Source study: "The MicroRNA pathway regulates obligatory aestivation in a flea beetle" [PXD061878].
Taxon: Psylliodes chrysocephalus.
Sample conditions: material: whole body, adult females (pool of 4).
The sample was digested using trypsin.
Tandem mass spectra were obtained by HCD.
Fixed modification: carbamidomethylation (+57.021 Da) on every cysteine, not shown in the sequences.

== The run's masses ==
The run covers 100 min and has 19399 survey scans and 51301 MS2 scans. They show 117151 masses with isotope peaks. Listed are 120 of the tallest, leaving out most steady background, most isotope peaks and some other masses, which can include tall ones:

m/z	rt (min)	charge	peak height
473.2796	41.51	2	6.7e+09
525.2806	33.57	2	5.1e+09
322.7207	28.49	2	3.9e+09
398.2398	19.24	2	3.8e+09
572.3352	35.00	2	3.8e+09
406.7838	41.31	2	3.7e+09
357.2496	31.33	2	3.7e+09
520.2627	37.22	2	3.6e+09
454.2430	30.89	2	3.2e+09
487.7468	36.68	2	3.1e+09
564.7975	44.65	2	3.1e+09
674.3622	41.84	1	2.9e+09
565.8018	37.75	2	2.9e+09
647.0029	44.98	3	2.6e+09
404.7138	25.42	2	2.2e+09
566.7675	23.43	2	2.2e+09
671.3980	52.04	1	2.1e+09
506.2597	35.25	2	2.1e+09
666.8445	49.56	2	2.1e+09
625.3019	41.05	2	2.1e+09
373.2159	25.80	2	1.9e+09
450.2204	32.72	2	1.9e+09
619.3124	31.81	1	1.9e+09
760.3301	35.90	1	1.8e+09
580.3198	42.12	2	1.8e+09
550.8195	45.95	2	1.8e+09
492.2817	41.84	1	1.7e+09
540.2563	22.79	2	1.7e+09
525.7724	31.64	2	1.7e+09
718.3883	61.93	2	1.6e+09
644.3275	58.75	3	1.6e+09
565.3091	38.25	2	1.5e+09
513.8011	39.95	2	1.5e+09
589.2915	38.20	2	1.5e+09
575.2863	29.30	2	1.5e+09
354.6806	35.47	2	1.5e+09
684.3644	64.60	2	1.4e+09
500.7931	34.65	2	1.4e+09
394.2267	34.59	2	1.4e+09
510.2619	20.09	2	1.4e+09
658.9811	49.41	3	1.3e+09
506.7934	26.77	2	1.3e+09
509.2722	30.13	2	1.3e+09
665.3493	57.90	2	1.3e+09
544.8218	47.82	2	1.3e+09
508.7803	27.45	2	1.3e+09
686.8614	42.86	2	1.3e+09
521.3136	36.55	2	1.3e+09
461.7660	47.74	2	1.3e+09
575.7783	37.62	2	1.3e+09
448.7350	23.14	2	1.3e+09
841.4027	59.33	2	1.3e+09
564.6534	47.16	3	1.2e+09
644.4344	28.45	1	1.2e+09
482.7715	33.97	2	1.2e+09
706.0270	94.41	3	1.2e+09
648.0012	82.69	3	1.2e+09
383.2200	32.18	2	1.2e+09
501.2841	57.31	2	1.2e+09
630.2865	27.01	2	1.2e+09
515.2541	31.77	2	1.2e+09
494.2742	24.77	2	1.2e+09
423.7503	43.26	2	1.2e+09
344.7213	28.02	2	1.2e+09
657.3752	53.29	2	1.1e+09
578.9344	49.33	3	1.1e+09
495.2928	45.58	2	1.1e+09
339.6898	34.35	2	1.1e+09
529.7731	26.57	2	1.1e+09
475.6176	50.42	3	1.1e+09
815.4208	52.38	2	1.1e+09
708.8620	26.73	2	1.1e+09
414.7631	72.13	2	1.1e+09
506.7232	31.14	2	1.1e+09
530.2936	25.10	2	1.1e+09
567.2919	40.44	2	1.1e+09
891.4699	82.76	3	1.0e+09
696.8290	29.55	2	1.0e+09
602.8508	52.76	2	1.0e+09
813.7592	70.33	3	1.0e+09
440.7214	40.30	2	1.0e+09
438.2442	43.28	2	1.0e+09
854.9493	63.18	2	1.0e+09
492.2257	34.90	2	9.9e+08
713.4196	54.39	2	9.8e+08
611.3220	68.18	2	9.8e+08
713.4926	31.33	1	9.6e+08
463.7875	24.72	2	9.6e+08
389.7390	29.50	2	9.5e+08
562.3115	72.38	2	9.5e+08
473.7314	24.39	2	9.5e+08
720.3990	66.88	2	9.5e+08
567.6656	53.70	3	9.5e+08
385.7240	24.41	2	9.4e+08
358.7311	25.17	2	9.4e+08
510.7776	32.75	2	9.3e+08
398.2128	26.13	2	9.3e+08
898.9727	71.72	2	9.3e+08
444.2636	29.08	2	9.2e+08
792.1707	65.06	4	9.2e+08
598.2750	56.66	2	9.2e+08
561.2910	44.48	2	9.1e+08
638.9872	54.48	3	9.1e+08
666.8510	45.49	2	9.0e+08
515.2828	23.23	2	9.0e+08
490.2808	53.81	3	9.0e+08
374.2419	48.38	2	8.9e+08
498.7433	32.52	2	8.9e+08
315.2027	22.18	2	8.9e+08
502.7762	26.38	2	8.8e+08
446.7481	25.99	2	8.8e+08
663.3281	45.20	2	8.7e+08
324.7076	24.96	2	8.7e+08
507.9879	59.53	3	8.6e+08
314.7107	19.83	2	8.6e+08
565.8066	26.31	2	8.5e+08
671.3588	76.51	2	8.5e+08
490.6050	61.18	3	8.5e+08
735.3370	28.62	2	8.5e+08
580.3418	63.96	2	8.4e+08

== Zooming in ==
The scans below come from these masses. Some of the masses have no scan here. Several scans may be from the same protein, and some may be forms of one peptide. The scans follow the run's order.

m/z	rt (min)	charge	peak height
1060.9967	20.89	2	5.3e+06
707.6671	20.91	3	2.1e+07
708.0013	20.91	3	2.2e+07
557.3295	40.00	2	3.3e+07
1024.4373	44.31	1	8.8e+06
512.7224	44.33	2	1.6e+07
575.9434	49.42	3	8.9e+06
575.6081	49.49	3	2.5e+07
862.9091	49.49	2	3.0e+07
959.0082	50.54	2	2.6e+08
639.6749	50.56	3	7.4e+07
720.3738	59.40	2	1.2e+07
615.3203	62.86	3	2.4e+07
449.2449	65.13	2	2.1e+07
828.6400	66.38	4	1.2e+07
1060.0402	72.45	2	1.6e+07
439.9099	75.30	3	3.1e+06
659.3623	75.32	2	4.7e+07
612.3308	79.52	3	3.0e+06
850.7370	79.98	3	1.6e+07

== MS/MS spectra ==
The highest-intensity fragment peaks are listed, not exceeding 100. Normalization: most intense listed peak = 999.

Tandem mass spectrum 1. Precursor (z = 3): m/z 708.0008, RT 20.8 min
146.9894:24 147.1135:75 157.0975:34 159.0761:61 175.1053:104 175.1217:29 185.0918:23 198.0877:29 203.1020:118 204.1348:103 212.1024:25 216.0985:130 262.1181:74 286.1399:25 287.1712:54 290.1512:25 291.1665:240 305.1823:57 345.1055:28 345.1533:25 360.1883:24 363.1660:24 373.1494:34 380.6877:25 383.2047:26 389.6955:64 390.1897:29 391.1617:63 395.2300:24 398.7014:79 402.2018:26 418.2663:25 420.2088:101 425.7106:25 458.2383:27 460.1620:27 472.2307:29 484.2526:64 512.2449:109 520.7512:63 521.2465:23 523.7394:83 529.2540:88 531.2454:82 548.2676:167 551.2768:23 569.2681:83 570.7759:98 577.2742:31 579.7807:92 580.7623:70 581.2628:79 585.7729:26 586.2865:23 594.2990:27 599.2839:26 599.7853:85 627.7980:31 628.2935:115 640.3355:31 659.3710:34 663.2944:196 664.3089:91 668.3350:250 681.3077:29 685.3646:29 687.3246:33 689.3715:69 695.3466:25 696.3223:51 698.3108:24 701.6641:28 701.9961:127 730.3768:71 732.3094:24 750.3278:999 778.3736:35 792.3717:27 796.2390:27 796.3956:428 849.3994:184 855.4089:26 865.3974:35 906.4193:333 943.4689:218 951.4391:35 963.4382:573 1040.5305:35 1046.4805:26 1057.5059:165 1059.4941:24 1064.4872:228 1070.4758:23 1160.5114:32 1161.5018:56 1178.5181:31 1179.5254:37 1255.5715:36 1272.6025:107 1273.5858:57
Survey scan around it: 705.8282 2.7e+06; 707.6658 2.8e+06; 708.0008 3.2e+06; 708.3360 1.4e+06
Interpretation: TTTAHGVQFNTGGVSDQESGK via the M+1 peak
Estimated confidence: 0.99
Competing matches: -
Protein: Voltage-dependent anion-selective channel protein 3 (PSYICH_LOCUS10449, A0A9P0D3W2)
Explained peaks: 147.1135 (y1 +K), 204.1348 (y2 +G), 291.1665 (y3 +S), 420.2088 (y4 +E), 548.2676 (y5 +Q), 663.2944 (y6 +D), 750.3278 (y7 +S), 849.3994 (y8 +V), 906.4193 (y9 +G), 963.4382 (y10 +G), 1064.4872 (y11 +T), 1178.5181 (y12 +N), 203.1020 (b2 +TT), 512.2449 (b5 +TAH), 569.2681 (b6 +G), 668.3350 (b7 +V), 796.3956 (b8 +Q), 398.7014 (b8²⁺), 943.4689 (b9 +F), 472.2307 (b9²⁺), 1057.5059 (b10 +N), 529.2540 (b10²⁺), 579.7807 (b11²⁺ +T), 1272.6025 (b13 +GG), 402.2018 (y4-H2O), 531.2454 (y5-NH3), 732.3094 (y7-H2O), 1046.4805 (y11-H2O), 523.7394 (y11-H2O²⁺), 1160.5114 (y12-H2O), 1161.5018 (y12-NH3), 580.7623 (y12-H2O²⁺), 865.3974 (y17-NH3²⁺), 951.4391 (y19-NH3²⁺), 185.0918 (b2-H2O), 286.1399 (b3-H2O), 389.6955 (b8-H2O²⁺), 390.1897 (b8-NH3²⁺), 570.7759 (b11-H2O²⁺), 599.2839 (b12-H2O²⁺), 599.7853 (b12-NH3²⁺), 1255.5715 (b13-NH3), 627.7980 (b13-H2O²⁺), 628.2935 (b13-NH3²⁺), 175.1053 (a2), 484.2526 (a5), 701.6641 (precursor-H2O³⁺), 701.9961 (precursor-NH3³⁺), 157.0975 (internal GV), 159.0761 (internal TG), 198.0877 (internal NT-H2O), 216.0985 (internal NT), 262.1181 (internal FN), 345.1533 (internal FNT-H2O), 363.1660 (internal FNT), 581.2628 (y12-H2O²⁺ 13C), 1179.5254 (y12 13C)

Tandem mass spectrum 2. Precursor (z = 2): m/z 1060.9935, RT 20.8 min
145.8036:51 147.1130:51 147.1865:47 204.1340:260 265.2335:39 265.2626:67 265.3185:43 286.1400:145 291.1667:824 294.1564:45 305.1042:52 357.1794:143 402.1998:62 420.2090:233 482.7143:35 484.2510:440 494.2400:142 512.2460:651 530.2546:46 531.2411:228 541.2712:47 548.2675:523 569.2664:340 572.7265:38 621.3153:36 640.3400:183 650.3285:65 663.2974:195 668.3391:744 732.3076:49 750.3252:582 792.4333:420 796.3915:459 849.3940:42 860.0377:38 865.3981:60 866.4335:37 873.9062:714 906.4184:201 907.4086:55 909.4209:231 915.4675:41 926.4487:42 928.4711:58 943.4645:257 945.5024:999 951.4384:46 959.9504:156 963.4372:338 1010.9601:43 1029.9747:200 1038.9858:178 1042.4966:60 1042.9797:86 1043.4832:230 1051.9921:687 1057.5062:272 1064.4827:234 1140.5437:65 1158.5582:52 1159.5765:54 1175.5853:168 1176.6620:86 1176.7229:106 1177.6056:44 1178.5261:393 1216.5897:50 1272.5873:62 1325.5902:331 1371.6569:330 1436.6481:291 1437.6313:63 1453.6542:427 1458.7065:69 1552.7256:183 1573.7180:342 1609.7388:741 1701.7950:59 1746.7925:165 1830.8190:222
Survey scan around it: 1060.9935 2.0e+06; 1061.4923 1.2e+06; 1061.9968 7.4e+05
Interpretation: TTTAHGVQFNTGGVSDQESGK
Estimated confidence: 0.99
Competing matches: -
Protein: Voltage-dependent anion-selective channel protein 3 (PSYICH_LOCUS10449, A0A9P0D3W2)
Explained peaks: 147.1130 (y1 +K), 204.1340 (y2 +G), 291.1667 (y3 +S), 420.2090 (y4 +E), 548.2675 (y5 +Q), 663.2974 (y6 +D), 750.3252 (y7 +S), 849.3940 (y8 +V), 906.4184 (y9 +G), 963.4372 (y10 +G), 1064.4827 (y11 +T), 1178.5261 (y12 +N), 1325.5902 (y13 +F), 1453.6542 (y14 +Q), 1552.7256 (y15 +V), 1609.7388 (y16 +G), 1746.7925 (y17 +H), 873.9062 (y17²⁺), 909.4209 (y18²⁺ +A), 959.9504 (y19²⁺ +T), 512.2460 (b5), 569.2664 (b6 +G), 668.3391 (b7 +V), 796.3915 (b8 +Q), 943.4645 (b9 +F), 1057.5062 (b10 +N), 1158.5582 (b11 +T), 1272.5873 (b13 +GG), 1371.6569 (b14 +V), 1458.7065 (b15 +S), 1573.7180 (b16 +D), 1701.7950 (b17 +Q), 1830.8190 (b18 +E), 402.1998 (y4-H2O), 530.2546 (y5-H2O), 531.2411 (y5-NH3), 732.3076 (y7-H2O), 1436.6481 (y14-NH3), 865.3981 (y17-NH3²⁺), 951.4384 (y19-NH3²⁺), 286.1400 (b3-H2O), 357.1794 (b4-H2O), 494.2400 (b5-H2O), 650.3285 (b7-H2O), 926.4487 (b9-NH3), 1140.5437 (b11-H2O), 907.4086 (b18-NH3²⁺), 484.2510 (a5), 541.2712 (a6), 640.3400 (a7), 915.4675 (a9), 1051.9921 (precursor-H2O²⁺), 294.1564 (internal HGV)

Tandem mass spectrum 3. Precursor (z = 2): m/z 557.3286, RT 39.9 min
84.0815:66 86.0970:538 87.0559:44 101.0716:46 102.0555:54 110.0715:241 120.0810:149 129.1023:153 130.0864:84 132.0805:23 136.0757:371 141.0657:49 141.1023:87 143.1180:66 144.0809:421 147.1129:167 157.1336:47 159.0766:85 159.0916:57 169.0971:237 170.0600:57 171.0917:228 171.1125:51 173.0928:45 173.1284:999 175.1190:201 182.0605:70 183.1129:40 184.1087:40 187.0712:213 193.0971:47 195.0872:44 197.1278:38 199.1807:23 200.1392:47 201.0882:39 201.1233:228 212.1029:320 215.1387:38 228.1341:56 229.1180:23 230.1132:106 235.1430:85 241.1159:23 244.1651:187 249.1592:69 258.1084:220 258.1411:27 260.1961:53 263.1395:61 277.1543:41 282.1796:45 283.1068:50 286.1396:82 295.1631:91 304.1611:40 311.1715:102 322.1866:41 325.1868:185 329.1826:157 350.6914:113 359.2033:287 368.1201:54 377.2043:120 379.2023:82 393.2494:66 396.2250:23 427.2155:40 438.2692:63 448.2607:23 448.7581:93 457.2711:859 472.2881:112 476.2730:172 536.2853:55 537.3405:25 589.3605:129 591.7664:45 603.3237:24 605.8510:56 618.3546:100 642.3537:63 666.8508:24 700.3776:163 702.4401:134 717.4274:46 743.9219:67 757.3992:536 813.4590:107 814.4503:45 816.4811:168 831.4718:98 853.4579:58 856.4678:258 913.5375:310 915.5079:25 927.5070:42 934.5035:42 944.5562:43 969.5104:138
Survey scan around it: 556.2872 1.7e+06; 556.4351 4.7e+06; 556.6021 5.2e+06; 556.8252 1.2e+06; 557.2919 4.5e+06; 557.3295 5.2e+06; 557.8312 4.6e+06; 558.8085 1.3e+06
Interpretation: SIPNLIVTEK
Estimated confidence: 0.99
Competing matches: -
Protein: Uncharacterized protein (PSYICH_LOCUS5165, A0A9P0CR19)
Explained peaks: 147.1129 (y1 +K), 377.2043 (y3 +TE), 476.2730 (y4 +V), 589.3605 (y5 +I), 702.4401 (y6 +L), 816.4811 (y7 +N), 913.5375 (y8 +P), 457.2711 (y8²⁺), 201.1233 (b2 +SI), 129.1023 (y1-H2O), 130.0864 (y1-NH3), 448.7581 (y8-NH3²⁺), 183.1129 (b2-H2O), 173.1284 (a2), 325.1868 (internal IPN), 438.2692 (internal IPNL), 537.3405 (internal PNLIV), 84.0815 (imm. K-NH3), 86.0970 (imm. L/I), 87.0559 (imm. N), 102.0555 (imm. E)

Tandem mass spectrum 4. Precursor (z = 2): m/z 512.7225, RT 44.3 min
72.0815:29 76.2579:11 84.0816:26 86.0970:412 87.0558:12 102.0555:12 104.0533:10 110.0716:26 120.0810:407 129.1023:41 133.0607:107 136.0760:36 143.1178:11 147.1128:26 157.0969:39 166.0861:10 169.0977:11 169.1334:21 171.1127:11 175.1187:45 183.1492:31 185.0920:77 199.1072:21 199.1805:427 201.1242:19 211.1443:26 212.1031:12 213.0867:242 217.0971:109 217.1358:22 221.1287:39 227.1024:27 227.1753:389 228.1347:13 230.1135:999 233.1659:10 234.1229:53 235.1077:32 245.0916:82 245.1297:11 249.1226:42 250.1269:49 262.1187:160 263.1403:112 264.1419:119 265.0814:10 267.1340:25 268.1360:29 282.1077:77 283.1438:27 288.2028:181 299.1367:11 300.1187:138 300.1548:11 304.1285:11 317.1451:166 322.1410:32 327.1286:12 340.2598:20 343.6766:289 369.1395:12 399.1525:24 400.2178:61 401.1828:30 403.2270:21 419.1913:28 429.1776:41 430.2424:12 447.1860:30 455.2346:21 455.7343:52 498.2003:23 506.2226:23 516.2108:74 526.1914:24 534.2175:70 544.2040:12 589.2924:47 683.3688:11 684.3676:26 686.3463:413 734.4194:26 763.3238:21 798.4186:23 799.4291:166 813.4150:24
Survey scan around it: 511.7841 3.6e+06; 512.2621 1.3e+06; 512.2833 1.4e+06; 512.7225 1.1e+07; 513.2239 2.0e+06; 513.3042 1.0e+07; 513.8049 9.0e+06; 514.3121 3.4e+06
Interpretation: FNPDSFSPN
Estimated confidence: 0.95
Competing matches: -
Protein: Uncharacterized protein (PSYICH_LOCUS5165, A0A9P0CR19)
Explained peaks: 133.0607 (y1 +N), 230.1135 (y2 +P), 317.1451 (y3 +S), 763.3238 (y7), 262.1187 (b2 +FN), 212.1031 (y2-H2O), 213.0867 (y2-NH3), 299.1367 (y3-H2O), 300.1187 (y3-NH3), 447.1860 (y4-NH3), 534.2175 (y5-NH3), 245.0916 (b2-NH3), 544.2040 (b5-NH3), 234.1229 (a2), 304.1285 (internal SFS-H2O), 322.1410 (internal SFS), 327.1286 (internal NPD), 419.1913 (internal SFSP), 87.0558 (imm. N), 120.0810 (imm. F)

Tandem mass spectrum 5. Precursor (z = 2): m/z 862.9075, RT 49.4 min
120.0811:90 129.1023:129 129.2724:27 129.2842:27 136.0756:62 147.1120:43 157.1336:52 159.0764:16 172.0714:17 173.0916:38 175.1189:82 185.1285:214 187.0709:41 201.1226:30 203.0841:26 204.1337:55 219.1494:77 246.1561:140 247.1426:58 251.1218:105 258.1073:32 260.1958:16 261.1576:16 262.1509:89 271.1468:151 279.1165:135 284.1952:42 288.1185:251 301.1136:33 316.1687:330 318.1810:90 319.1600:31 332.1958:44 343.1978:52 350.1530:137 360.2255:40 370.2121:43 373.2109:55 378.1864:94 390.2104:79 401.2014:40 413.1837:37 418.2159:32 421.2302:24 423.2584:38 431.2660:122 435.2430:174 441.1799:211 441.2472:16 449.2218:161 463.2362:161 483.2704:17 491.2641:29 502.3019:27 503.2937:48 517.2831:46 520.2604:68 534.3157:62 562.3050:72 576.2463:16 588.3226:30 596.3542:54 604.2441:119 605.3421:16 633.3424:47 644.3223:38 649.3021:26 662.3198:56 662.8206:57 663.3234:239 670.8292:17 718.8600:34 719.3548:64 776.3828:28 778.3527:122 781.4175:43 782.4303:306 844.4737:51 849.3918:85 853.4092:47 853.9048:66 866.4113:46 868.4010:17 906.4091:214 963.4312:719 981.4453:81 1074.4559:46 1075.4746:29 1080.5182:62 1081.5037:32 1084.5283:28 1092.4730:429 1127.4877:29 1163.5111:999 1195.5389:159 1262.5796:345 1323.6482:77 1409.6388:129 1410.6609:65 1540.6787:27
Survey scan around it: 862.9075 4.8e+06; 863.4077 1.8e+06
Interpretation: LAMFVAEGGADCLQSR
Estimated confidence: 0.99
Competing matches: -
Protein: Uncharacterized protein (PSYICH_LOCUS5165, A0A9P0CR19)
Explained peaks: 175.1189 (y1 +R), 262.1509 (y2 +S), 390.2104 (y3 +Q), 503.2937 (y4 +L), 663.3234 (y5 +C), 778.3527 (y6 +D), 849.3918 (y7 +A), 906.4091 (y8 +G), 963.4312 (y9 +G), 1092.4730 (y10 +E), 1163.5111 (y11 +A), 1262.5796 (y12 +V), 1409.6388 (y13 +F), 1540.6787 (y14 +M), 185.1285 (b2 +LA), 316.1687 (b3 +M), 463.2362 (b4 +F), 562.3050 (b5 +V), 633.3424 (b6 +A), 1074.4559 (y10-H2O), 157.1336 (a2), 435.2430 (a4), 853.9048 (precursor-H2O²⁺), 159.0764 (internal EG-CO), 187.0709 (internal EG), 203.0841 (internal AM), 219.1494 (internal FV-CO), 247.1426 (internal FV), 251.1218 (internal MF-CO), 258.1073 (internal AEG), 279.1165 (internal MF), 301.1136 (internal GGAD), 318.1810 (internal FVA), 350.1530 (internal AMF), 378.1864 (internal MFV), 449.2218 (internal AMFV), 120.0811 (imm. F)

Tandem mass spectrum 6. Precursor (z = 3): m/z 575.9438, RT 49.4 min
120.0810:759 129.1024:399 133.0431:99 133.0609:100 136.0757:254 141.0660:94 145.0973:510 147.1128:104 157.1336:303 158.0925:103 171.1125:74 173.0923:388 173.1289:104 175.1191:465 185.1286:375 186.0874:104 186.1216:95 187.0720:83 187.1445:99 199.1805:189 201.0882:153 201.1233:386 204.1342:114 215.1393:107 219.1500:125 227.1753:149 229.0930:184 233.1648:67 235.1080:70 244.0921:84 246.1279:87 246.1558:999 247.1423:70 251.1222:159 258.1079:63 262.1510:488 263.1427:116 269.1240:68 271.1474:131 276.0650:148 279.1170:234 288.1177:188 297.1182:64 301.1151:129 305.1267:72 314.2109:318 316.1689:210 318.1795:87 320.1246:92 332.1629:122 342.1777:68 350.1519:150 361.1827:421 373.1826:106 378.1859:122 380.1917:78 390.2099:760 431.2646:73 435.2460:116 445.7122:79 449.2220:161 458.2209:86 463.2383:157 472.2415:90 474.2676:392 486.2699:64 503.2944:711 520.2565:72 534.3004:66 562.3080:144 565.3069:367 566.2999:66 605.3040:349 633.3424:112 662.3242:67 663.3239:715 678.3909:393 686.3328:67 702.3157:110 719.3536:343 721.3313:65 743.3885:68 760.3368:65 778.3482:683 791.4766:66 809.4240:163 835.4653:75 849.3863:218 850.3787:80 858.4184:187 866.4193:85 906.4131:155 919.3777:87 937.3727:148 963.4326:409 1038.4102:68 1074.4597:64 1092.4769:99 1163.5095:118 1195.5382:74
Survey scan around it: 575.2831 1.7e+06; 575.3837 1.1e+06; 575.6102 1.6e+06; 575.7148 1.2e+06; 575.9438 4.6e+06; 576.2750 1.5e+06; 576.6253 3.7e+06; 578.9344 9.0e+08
Interpretation: LAMFVAEGGADCLQSR via the M+1 peak
Estimated confidence: 0.99
Competing matches: -
Protein: Uncharacterized protein (PSYICH_LOCUS5165, A0A9P0CR19)
Explained peaks: 175.1191 (y1 +R), 262.1510 (y2 +S), 390.2099 (y3 +Q), 503.2944 (y4 +L), 663.3239 (y5 +C), 332.1629 (y5²⁺), 778.3482 (y6 +D), 849.3863 (y7 +A), 906.4131 (y8 +G), 963.4326 (y9 +G), 1092.4769 (y10 +E), 1163.5095 (y11 +A), 185.1286 (b2 +LA), 316.1689 (b3 +M), 463.2383 (b4 +F), 562.3080 (b5 +V), 633.3424 (b6 +A), 158.0925 (y1-NH3), 373.1826 (y3-NH3), 486.2699 (y4-NH3), 760.3368 (y6-H2O), 1074.4597 (y10-H2O), 858.4184 (b9-H2O), 157.1336 (a2), 435.2460 (a4), 186.0874 (internal GGA), 244.0921 (internal EGG), 258.1079 (internal AEG), 301.1151 (internal GGAD), 318.1795 (internal FVA), 350.1519 (internal AMF), 378.1859 (internal MFV), 449.2220 (internal AMFV), 120.0810 (imm. F), 133.0431 (imm. C(cam))

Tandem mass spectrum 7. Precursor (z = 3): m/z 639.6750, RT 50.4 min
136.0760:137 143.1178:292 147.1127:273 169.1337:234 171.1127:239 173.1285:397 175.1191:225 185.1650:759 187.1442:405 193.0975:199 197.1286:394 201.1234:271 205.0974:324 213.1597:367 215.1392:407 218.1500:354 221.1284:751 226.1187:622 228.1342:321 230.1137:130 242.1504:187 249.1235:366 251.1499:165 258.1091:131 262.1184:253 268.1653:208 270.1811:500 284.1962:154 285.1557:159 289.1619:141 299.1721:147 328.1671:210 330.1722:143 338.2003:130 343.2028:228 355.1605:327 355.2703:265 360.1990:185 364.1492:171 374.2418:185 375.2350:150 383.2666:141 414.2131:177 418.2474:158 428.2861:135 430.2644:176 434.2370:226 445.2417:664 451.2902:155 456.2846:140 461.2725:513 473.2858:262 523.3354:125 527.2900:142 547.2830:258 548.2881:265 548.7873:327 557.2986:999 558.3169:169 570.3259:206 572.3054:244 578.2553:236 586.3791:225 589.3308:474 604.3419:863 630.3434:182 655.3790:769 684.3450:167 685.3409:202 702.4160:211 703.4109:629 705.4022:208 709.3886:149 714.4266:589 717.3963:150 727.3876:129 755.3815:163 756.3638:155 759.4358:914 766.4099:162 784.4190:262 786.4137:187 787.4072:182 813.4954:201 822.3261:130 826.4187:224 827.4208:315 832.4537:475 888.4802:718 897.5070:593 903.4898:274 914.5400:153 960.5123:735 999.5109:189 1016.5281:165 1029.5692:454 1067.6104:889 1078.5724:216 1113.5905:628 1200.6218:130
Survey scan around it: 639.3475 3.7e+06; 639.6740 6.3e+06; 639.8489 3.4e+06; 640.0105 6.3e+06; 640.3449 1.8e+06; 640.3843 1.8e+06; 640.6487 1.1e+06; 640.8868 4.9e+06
Interpretation: LTAGINFSPQEGLQSGVAK
Estimated confidence: 0.99
Competing matches: -
Protein: Voltage-dependent anion-selective channel protein 3 (PSYICH_LOCUS10449, A0A9P0D3W2)
Explained peaks: 147.1127 (y1 +K), 218.1500 (y2 +A), 374.2418 (y4 +GV), 461.2725 (y5 +S), 589.3308 (y6 +Q), 702.4160 (y7 +L), 759.4358 (y8 +G), 888.4802 (y9 +E), 1113.5905 (y11 +PQ), 557.2986 (y11²⁺), 1200.6218 (y12 +S), 215.1392 (b2 +LT), 456.2846 (b5 +AGI), 570.3259 (b6 +N), 717.3963 (b7 +F), 201.1234 (y2-NH3), 572.3054 (y6-NH3), 999.5109 (y10-NH3), 548.2881 (y11-H2O²⁺), 548.7873 (y11-NH3²⁺), 197.1286 (b2-H2O), 268.1653 (b3-H2O), 786.4137 (b8-H2O), 187.1442 (a2), 428.2861 (a5), 228.1342 (internal GVA), 230.1137 (internal TAG), 242.1504 (internal AGI), 285.1557 (internal GIN), 299.1721 (internal GLQ), 355.1605 (internal PQE)
Another precursor seems to contribute: FGLGAEVGISTAR (2+), giving 175.1191 (y1), 205.0974 (b2), 434.2370 (y4), 604.3419 (y6), 703.4109 (y7), 832.4537 (y8), 903.4898 (y9), 960.5123 (y10)

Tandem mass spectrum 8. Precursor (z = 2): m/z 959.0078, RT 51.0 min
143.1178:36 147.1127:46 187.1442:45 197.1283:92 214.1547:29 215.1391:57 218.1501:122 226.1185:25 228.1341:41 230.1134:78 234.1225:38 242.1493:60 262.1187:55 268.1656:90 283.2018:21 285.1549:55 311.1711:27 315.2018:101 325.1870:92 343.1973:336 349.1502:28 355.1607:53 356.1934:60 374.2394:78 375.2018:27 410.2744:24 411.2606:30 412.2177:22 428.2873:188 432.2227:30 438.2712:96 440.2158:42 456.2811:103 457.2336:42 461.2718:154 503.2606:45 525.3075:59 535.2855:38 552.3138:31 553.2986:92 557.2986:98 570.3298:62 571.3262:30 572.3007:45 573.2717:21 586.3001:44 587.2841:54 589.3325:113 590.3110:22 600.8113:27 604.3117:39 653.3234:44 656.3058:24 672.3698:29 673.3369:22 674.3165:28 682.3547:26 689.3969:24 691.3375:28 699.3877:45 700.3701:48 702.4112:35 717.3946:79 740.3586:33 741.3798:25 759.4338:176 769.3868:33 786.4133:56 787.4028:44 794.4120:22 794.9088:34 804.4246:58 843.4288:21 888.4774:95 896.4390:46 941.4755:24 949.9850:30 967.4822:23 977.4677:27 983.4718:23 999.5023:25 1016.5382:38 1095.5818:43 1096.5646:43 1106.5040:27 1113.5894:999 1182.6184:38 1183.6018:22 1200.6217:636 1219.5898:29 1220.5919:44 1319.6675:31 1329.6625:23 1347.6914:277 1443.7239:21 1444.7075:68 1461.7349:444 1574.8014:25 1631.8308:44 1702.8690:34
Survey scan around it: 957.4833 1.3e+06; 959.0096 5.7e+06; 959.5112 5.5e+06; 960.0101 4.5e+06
The same neutral mass as scan 7, in a different charge state. Recurring here: that scan's y5, y6, y7, y8, y9, y11, y11²⁺ and y12.
Interpretation: LTAGINFSPQEGLQSGVAK
Estimated confidence: 0.99
Competing matches: -
Protein: Voltage-dependent anion-selective channel protein 3 (PSYICH_LOCUS10449, A0A9P0D3W2)
Explained peaks: 147.1127 (y1 +K), 218.1501 (y2 +A), 374.2394 (y4 +GV), 461.2718 (y5 +S), 589.3325 (y6 +Q), 702.4112 (y7 +L), 759.4338 (y8 +G), 888.4774 (y9 +E), 1016.5382 (y10 +Q), 1113.5894 (y11 +P), 557.2986 (y11²⁺), 1200.6217 (y12 +S), 600.8113 (y12²⁺), 1347.6914 (y13 +F), 1461.7349 (y14 +N), 1631.8308 (y16 +GI), 1702.8690 (y17 +A), 215.1391 (b2 +LT), 343.1973 (b4 +AG), 456.2811 (b5 +I), 570.3298 (b6 +N), 717.3946 (b7 +F), 804.4246 (b8 +S), 572.3007 (y6-NH3), 999.5023 (y10-NH3), 1095.5818 (y11-H2O), 1096.5646 (y11-NH3), 1182.6184 (y12-H2O), 1183.6018 (y12-NH3), 1443.7239 (y14-H2O), 1444.7075 (y14-NH3), 843.4288 (y17-NH3²⁺), 197.1283 (b2-H2O), 268.1656 (b3-H2O), 325.1870 (b4-H2O), 438.2712 (b5-H2O), 552.3138 (b6-H2O), 553.2986 (b6-NH3), 699.3877 (b7-H2O), 700.3701 (b7-NH3), 786.4133 (b8-H2O), 787.4028 (b8-NH3), 187.1442 (a2), 315.2018 (a4), 428.2873 (a5), 689.3969 (a7), 214.1547 (internal LQ-CO), 226.1185 (internal PQ), 228.1341 (internal IN), 230.1134 (internal TAG), 234.1225 (internal NF-CO), 242.1493 (internal LQ), 262.1187 (internal NF), 285.1549 (internal GIN), 349.1502 (internal NFS), 355.1607 (internal PQE), 356.1934 (internal AGIN), 375.2018 (internal INF), 432.2227 (internal GINF), 653.3234 (internal PQEGLQ)

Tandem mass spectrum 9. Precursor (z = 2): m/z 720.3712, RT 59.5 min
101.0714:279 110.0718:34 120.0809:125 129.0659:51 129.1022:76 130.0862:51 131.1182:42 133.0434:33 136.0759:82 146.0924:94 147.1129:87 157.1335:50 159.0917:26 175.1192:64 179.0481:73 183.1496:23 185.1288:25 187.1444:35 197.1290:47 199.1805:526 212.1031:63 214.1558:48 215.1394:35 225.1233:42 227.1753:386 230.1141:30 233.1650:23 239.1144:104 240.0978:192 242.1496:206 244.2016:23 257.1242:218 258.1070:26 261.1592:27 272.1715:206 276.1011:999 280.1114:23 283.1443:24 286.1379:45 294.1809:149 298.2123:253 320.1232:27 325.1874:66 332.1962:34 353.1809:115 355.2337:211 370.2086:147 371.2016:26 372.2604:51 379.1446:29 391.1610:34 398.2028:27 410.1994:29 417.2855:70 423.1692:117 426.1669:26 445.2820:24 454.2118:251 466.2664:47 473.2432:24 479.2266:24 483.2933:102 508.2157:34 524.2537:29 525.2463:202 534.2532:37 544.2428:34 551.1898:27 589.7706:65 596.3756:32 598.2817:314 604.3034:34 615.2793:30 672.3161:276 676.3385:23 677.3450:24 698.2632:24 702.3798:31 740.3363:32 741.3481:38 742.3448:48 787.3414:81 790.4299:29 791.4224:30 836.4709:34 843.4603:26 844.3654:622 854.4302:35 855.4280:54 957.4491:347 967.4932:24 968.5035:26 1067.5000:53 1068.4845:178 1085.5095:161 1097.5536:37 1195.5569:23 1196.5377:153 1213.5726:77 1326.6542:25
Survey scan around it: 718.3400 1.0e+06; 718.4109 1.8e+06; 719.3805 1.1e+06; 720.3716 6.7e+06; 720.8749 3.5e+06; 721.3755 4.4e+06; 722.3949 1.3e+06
Interpretation: ILQQLGDFACFK
Estimated confidence: 0.99
Competing matches: -
Protein: Uncharacterized protein (PSYICH_LOCUS5165, A0A9P0CR19)
Explained peaks: 147.1129 (y1 +K), 294.1809 (y2 +F), 454.2118 (y3 +C), 525.2463 (y4 +A), 672.3161 (y5 +F), 787.3414 (y6 +D), 844.3654 (y7 +G), 957.4491 (y8 +L), 479.2266 (y8²⁺), 1085.5095 (y9 +Q), 1213.5726 (y10 +Q), 1326.6542 (y11 +L), 227.1753 (b2 +IL), 355.2337 (b3 +Q), 483.2933 (b4 +Q), 596.3756 (b5 +L), 129.1022 (y1-H2O), 130.0862 (y1-NH3), 1067.5000 (y9-H2O), 1068.4845 (y9-NH3), 534.2532 (y9-H2O²⁺), 1195.5569 (y10-H2O), 1196.5377 (y10-NH3), 598.2817 (y10-H2O²⁺), 466.2664 (b4-NH3), 199.1805 (a2), 214.1558 (internal LQ-CO), 242.1496 (internal LQ), 257.1242 (internal QQ), 286.1379 (internal LGD), 320.1232 (internal GDF), 370.2086 (internal LQQ), 379.1446 (internal FAC), 391.1610 (internal GDFA), 101.0714 (imm. Q), 120.0809 (imm. F), 133.0434 (imm. C(cam))

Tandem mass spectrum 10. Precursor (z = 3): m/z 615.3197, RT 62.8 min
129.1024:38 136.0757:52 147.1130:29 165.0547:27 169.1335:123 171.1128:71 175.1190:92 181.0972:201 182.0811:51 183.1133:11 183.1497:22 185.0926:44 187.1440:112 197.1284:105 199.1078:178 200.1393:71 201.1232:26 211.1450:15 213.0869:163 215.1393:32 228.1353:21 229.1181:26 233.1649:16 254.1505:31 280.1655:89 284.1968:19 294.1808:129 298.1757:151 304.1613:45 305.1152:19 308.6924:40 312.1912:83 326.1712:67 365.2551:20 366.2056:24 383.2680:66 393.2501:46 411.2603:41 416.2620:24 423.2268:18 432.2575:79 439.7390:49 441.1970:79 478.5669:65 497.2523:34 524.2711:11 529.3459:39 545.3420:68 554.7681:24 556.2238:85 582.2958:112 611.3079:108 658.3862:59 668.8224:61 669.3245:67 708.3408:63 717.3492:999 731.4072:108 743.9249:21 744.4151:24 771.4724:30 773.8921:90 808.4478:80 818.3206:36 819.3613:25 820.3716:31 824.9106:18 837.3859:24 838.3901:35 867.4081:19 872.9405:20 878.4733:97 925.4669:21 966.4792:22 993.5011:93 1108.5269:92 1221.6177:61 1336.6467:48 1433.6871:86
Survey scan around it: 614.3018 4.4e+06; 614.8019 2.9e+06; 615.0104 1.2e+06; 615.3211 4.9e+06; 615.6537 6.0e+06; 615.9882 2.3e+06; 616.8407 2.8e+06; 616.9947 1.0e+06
Interpretation: VPTIPDLDDFDALKER
Estimated confidence: 0.99
Competing matches: -
Protein: Uncharacterized protein (PSYICH_LOCUS5165, A0A9P0CR19)
Explained peaks: 175.1190 (y1 +R), 304.1613 (y2 +E), 432.2575 (y3 +K), 545.3420 (y4 +L), 308.6924 (y5²⁺ +A), 731.4072 (y6 +D), 366.2056 (y6²⁺), 878.4733 (y7 +F), 439.7390 (y7²⁺), 993.5011 (y8 +D), 497.2523 (y8²⁺), 1108.5269 (y9 +D), 554.7681 (y9²⁺), 1221.6177 (y10 +L), 611.3079 (y10²⁺), 1336.6467 (y11 +D), 668.8224 (y11²⁺), 1433.6871 (y12 +P), 717.3492 (y12²⁺), 773.8921 (y13²⁺ +I), 872.9405 (y15²⁺ +PT), 582.2958 (y15³⁺), 197.1284 (b2 +VP), 298.1757 (b3 +T), 411.2603 (b4 +I), 966.4792 (b9), 708.3408 (y12-H2O²⁺), 280.1655 (b3-H2O), 393.2501 (b4-H2O), 169.1335 (a2), 383.2680 (a4), 171.1128 (internal PT-CO), 181.0972 (internal PT-H2O), 183.1497 (internal IP-CO), 185.0926 (internal PD-CO), 187.1440 (internal TI-CO), 199.1078 (internal PT), 201.1232 (internal DL-CO), 211.1450 (internal IP), 213.0869 (internal PD), 215.1393 (internal TI), 229.1181 (internal DL), 294.1808 (internal PTI-H2O), 312.1912 (internal PTI), 326.1712 (internal IPD), 441.1970 (internal PDLD), 524.2711 (internal PTIPD), 556.2238 (internal PDLDD), 669.3245 (y11²⁺ 13C)

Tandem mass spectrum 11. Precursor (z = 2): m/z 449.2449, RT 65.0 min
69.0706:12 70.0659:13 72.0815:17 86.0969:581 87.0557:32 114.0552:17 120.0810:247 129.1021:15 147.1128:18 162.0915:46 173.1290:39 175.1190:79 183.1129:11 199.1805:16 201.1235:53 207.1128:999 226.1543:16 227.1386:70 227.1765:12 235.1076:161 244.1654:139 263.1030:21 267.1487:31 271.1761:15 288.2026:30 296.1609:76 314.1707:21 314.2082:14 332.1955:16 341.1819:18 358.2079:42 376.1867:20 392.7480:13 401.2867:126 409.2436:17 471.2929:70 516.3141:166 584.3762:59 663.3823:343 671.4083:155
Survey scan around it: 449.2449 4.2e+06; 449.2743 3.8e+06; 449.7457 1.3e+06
Interpretation: SFFDLIR
Estimated confidence: 0.99
Competing matches: -
Protein: Thioredoxin domain-containing protein 9 (PSYICH_LOCUS13843, A0A9P0D834)
Explained peaks: 175.1190 (y1 +R), 288.2026 (y2 +I), 401.2867 (y3 +L), 516.3141 (y4 +D), 663.3823 (y5 +F), 332.1955 (y5²⁺), 235.1076 (b2 +SF), 271.1761 (y2-NH3), 207.1128 (a2), 199.1805 (internal LI-CO), 227.1765 (internal LI), 263.1030 (internal FD), 376.1867 (internal FDL), 86.0969 (imm. L/I), 120.0810 (imm. F)

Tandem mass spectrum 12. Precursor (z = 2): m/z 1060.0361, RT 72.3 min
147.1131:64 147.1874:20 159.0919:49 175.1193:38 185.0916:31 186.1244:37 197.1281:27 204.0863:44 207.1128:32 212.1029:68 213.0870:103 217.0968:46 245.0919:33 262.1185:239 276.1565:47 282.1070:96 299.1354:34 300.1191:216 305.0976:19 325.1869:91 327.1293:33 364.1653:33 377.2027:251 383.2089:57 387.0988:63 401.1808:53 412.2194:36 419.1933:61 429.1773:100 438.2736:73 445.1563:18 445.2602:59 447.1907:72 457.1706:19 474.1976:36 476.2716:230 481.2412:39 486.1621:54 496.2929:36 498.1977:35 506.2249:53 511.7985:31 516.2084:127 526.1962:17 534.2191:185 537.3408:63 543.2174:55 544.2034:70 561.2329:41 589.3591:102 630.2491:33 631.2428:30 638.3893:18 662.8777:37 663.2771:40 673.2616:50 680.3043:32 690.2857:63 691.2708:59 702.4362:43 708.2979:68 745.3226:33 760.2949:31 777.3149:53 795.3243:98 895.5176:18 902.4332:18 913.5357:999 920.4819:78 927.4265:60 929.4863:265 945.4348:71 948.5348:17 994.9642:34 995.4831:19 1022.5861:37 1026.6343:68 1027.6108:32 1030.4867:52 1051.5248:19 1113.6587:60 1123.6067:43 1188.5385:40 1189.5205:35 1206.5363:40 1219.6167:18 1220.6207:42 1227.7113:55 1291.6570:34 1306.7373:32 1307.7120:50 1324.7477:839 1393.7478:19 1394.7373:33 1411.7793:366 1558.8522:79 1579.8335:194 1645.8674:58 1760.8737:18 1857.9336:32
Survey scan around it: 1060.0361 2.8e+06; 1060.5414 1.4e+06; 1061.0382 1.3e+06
Against scan 3, the neutral mass is about 1005.41 Da heavier. Recurring here: scan 3's y1, y3, y4, y5, y6 and y8. Shifted by that mass: scan 3's b2 to 1206.5363 (b11 here).
Interpretation: FNPDSFSPNSIPNLIVTEK
Estimated confidence: 0.99
Competing matches: -
Protein: Uncharacterized protein (PSYICH_LOCUS5165, A0A9P0CR19)
Explained peaks: 147.1131 (y1 +K), 276.1565 (y2 +E), 377.2027 (y3 +T), 476.2716 (y4 +V), 589.3591 (y5 +I), 702.4362 (y6 +L), 913.5357 (y8 +PN), 1026.6343 (y9 +I), 1113.6587 (y10 +S), 1227.7113 (y11 +N), 1324.7477 (y12 +P), 662.8777 (y12²⁺), 1411.7793 (y13 +S), 1558.8522 (y14 +F), 1645.8674 (y15 +S), 1760.8737 (y16 +D), 1857.9336 (y17 +P), 929.4863 (y17²⁺), 262.1185 (b2 +FN), 474.1976 (b4 +PD), 561.2329 (b5 +S), 708.2979 (b6 +F), 795.3243 (b7 +S), 1206.5363 (b11), 895.5176 (y8-H2O), 1306.7373 (y12-H2O), 1307.7120 (y12-NH3), 1393.7478 (y13-H2O), 1394.7373 (y13-NH3), 920.4819 (y17-H2O²⁺), 245.0919 (b2-NH3), 457.1706 (b4-NH3), 543.2174 (b5-H2O), 544.2034 (b5-NH3), 690.2857 (b6-H2O), 691.2708 (b6-NH3), 777.3149 (b7-H2O), 1188.5385 (b11-H2O), 1189.5205 (b11-NH3), 680.3043 (a6), 1051.5248 (precursor-NH3²⁺), 185.0916 (internal SP), 212.1029 (internal NP), 213.0870 (internal PD), 282.1070 (internal PDS-H2O), 299.1354 (internal SPN), 300.1191 (internal PDS), 325.1869 (internal IPN), 327.1293 (internal NPD), 412.2194 (internal PNSI), 419.1933 (internal SFSP), 438.2736 (internal IPNL), 447.1907 (internal PDSF), 534.2191 (internal PDSFS), 537.3408 (internal PNLIV), 638.3893 (internal PNLIVT)

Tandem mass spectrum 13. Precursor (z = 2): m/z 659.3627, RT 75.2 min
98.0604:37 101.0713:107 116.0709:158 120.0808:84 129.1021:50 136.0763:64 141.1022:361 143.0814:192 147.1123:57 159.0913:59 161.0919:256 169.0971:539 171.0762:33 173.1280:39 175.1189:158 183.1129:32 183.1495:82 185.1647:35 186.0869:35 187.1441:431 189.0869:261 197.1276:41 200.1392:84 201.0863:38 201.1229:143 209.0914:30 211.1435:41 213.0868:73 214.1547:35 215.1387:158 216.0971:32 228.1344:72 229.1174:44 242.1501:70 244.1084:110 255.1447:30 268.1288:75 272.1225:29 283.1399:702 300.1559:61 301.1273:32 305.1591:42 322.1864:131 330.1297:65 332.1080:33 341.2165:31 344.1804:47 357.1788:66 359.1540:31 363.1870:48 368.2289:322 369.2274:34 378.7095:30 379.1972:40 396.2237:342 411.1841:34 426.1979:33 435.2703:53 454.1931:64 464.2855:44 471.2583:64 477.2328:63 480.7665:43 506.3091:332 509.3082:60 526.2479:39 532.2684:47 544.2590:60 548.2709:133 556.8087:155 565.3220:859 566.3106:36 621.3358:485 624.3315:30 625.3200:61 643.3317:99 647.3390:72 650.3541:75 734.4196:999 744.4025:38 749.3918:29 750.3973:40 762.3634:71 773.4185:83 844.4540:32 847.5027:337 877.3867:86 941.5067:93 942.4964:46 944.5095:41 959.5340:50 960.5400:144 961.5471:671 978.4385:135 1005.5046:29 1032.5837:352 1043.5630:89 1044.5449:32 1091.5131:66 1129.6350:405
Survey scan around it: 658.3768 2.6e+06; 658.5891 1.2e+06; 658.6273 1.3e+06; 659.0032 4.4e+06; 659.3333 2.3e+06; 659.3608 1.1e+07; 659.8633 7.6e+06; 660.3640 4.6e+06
Interpretation: STPANIIDALFR
Estimated confidence: 0.99
Competing matches: -
Protein: Uncharacterized protein (PSYICH_LOCUS5165, A0A9P0CR19)
Explained peaks: 175.1189 (y1 +R), 322.1864 (y2 +F), 435.2703 (y3 +L), 506.3091 (y4 +A), 621.3358 (y5 +D), 734.4196 (y6 +I), 847.5027 (y7 +I), 961.5471 (y8 +N), 1032.5837 (y9 +A), 1129.6350 (y10 +P), 565.3220 (y10²⁺), 189.0869 (b2 +ST), 357.1788 (b4 +PA), 305.1591 (y2-NH3), 556.8087 (y10-NH3²⁺), 171.0762 (b2-H2O), 268.1288 (b3-H2O), 454.1931 (b5-NH3), 161.0919 (a2), 650.3541 (precursor-H2O²⁺), 141.1022 (internal PA-CO), 169.0971 (internal PA), 186.0869 (internal AN), 200.1392 (internal NI-CO), 201.1229 (internal ID-CO), 228.1344 (internal NI), 229.1174 (internal ID), 283.1399 (internal PAN), 300.1559 (internal IDA), 341.2165 (internal NII), 396.2237 (internal PANI), 509.3082 (internal PANII), 624.3315 (internal PANIID), 120.0808 (imm. F)

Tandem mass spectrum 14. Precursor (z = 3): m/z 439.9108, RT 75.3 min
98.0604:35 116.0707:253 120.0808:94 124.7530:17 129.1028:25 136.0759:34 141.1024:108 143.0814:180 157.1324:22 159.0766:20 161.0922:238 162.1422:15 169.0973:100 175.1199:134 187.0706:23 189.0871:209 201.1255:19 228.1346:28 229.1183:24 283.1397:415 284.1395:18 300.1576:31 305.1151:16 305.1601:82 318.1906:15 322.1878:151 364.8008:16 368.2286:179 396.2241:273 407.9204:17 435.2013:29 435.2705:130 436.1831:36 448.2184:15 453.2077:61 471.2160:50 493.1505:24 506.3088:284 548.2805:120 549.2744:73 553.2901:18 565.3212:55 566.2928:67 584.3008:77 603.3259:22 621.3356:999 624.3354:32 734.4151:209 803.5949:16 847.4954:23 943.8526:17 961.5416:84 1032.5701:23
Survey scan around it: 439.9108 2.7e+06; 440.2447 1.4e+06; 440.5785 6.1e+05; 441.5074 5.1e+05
The same neutral mass as scan 13, at another charge and at about the same time. Shared peaks include that scan's y3, y4, y5, y6, y7, y8, y9 and y10²⁺.
Interpretation: STPANIIDALFR
Estimated confidence: 0.99
Competing matches: -
Protein: Uncharacterized protein (PSYICH_LOCUS5165, A0A9P0CR19)
Explained peaks: 175.1199 (y1 +R), 322.1878 (y2 +F), 435.2705 (y3 +L), 506.3088 (y4 +A), 621.3356 (y5 +D), 734.4151 (y6 +I), 847.4954 (y7 +I), 961.5416 (y8 +N), 1032.5701 (y9 +A), 565.3212 (y10²⁺ +P), 189.0871 (b2 +ST), 471.2160 (b5 +PAN), 584.3008 (b6 +I), 305.1601 (y2-NH3), 603.3259 (y5-H2O), 453.2077 (b5-H2O), 566.2928 (b6-H2O), 161.0922 (a2), 141.1024 (internal PA-CO), 159.0766 (internal DA-CO), 169.0973 (internal PA), 187.0706 (internal DA), 228.1346 (internal NI), 229.1183 (internal ID), 283.1397 (internal PAN), 396.2241 (internal PANI), 624.3354 (internal PANIID), 120.0808 (imm. F)

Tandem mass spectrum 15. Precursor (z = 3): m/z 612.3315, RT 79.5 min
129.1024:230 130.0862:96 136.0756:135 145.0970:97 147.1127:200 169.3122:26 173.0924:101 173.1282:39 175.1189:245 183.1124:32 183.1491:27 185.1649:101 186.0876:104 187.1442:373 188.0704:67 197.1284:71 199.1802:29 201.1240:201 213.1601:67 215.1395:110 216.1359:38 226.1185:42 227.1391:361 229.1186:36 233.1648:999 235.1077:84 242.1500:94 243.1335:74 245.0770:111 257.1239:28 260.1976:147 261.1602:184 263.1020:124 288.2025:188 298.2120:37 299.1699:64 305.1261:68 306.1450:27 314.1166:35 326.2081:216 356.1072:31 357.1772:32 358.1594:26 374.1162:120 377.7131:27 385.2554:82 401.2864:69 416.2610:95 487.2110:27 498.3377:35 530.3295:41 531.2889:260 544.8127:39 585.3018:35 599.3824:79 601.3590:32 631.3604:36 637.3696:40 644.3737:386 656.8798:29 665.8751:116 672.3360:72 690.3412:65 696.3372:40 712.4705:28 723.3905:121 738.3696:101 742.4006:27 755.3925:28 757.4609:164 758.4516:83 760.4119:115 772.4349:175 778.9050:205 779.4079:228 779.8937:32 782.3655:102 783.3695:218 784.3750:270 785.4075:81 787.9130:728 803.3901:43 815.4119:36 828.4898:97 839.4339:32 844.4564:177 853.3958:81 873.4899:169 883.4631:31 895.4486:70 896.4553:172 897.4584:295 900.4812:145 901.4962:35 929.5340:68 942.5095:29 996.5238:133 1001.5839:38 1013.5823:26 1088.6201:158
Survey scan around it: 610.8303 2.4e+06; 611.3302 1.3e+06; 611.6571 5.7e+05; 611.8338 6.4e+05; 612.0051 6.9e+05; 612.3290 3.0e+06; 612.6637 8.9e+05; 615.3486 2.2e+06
Interpretation: FIEDELSKLEEELLK
Estimated confidence: 0.90
Competing matches: -
Protein: Uncharacterized protein (PSYICH_LOCUS3520, A0A9P0G4T3)
Explained peaks: 147.1127 (y1 +K), 260.1976 (y2 +L), 187.1442 (y3²⁺ +L), 631.3604 (y5 +EE), 760.4119 (y6 +E), 873.4899 (y7 +L), 1001.5839 (y8 +K), 1088.6201 (y9 +S), 544.8127 (y9²⁺), 601.3590 (y10²⁺ +L), 665.8751 (y11²⁺ +E), 723.3905 (y12²⁺ +D), 787.9130 (y13²⁺ +E), 844.4564 (y14²⁺ +I), 261.1602 (b2 +FI), 129.1024 (y1-H2O), 130.0862 (y1-NH3), 742.4006 (y6-H2O), 656.8798 (y11-H2O²⁺), 778.9050 (y13-H2O²⁺), 779.4079 (y13-NH3²⁺), 487.2110 (b4-H2O), 779.8937 (b13-NH3²⁺), 233.1648 (a2), 358.1594 (internal IED)

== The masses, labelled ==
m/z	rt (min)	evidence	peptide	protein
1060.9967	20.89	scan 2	TTTAHGVQFNTGGVSDQESGK	Voltage-dependent anion-selective channel protein 3 (A0A9P0D3W2)
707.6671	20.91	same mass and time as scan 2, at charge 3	TTTAHGVQFNTGGVSDQESGK	Voltage-dependent anion-selective channel protein 3 (A0A9P0D3W2)
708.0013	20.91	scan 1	TTTAHGVQFNTGGVSDQESGK via the M+1 peak	Voltage-dependent anion-selective channel protein 3 (A0A9P0D3W2)
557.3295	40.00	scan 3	SIPNLIVTEK	Uncharacterized protein (A0A9P0CR19)
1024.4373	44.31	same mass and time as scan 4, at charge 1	FNPDSFSPN	Uncharacterized protein (A0A9P0CR19)
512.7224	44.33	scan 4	FNPDSFSPN	Uncharacterized protein (A0A9P0CR19)
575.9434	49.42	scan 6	LAMFVAEGGADCLQSR via the M+1 peak	Uncharacterized protein (A0A9P0CR19)
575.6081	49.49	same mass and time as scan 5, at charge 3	LAMFVAEGGADCLQSR	Uncharacterized protein (A0A9P0CR19)
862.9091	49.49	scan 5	LAMFVAEGGADCLQSR	Uncharacterized protein (A0A9P0CR19)
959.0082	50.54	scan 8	LTAGINFSPQEGLQSGVAK	Voltage-dependent anion-selective channel protein 3 (A0A9P0D3W2)
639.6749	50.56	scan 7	LTAGINFSPQEGLQSGVAK	Voltage-dependent anion-selective channel protein 3 (A0A9P0D3W2)
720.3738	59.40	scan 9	ILQQLGDFACFK	Uncharacterized protein (A0A9P0CR19)
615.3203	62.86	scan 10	VPTIPDLDDFDALKER	Uncharacterized protein (A0A9P0CR19)
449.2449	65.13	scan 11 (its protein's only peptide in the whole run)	SFFDLIR	Thioredoxin domain-containing protein 9 (A0A9P0D834) (rests on one peptide)
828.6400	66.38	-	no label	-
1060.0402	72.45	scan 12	FNPDSFSPNSIPNLIVTEK	Uncharacterized protein (A0A9P0CR19)
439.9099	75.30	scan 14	STPANIIDALFR	Uncharacterized protein (A0A9P0CR19)
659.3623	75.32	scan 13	STPANIIDALFR	Uncharacterized protein (A0A9P0CR19)
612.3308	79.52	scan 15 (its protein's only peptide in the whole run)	FIEDELSKLEEELLK	Uncharacterized protein (A0A9P0G4T3) (rests on one peptide)
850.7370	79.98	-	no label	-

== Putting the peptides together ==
- Scans 1, 2, 7 and 8: 2 peptides of Voltage-dependent anion-selective channel protein 3 (PSYICH_LOCUS10449, A0A9P0D3W2). These scans cover residues 64-84 and 128-146 of its 358 residues.
- Scans 3, 4, 5, 6, 9, 10, 12, 13 and 14: 7 peptides of Uncharacterized protein (PSYICH_LOCUS5165, A0A9P0CR19). These scans cover residues 19-34, 123-134, 139-154, 168-186 and 208-219 of its 231 residues.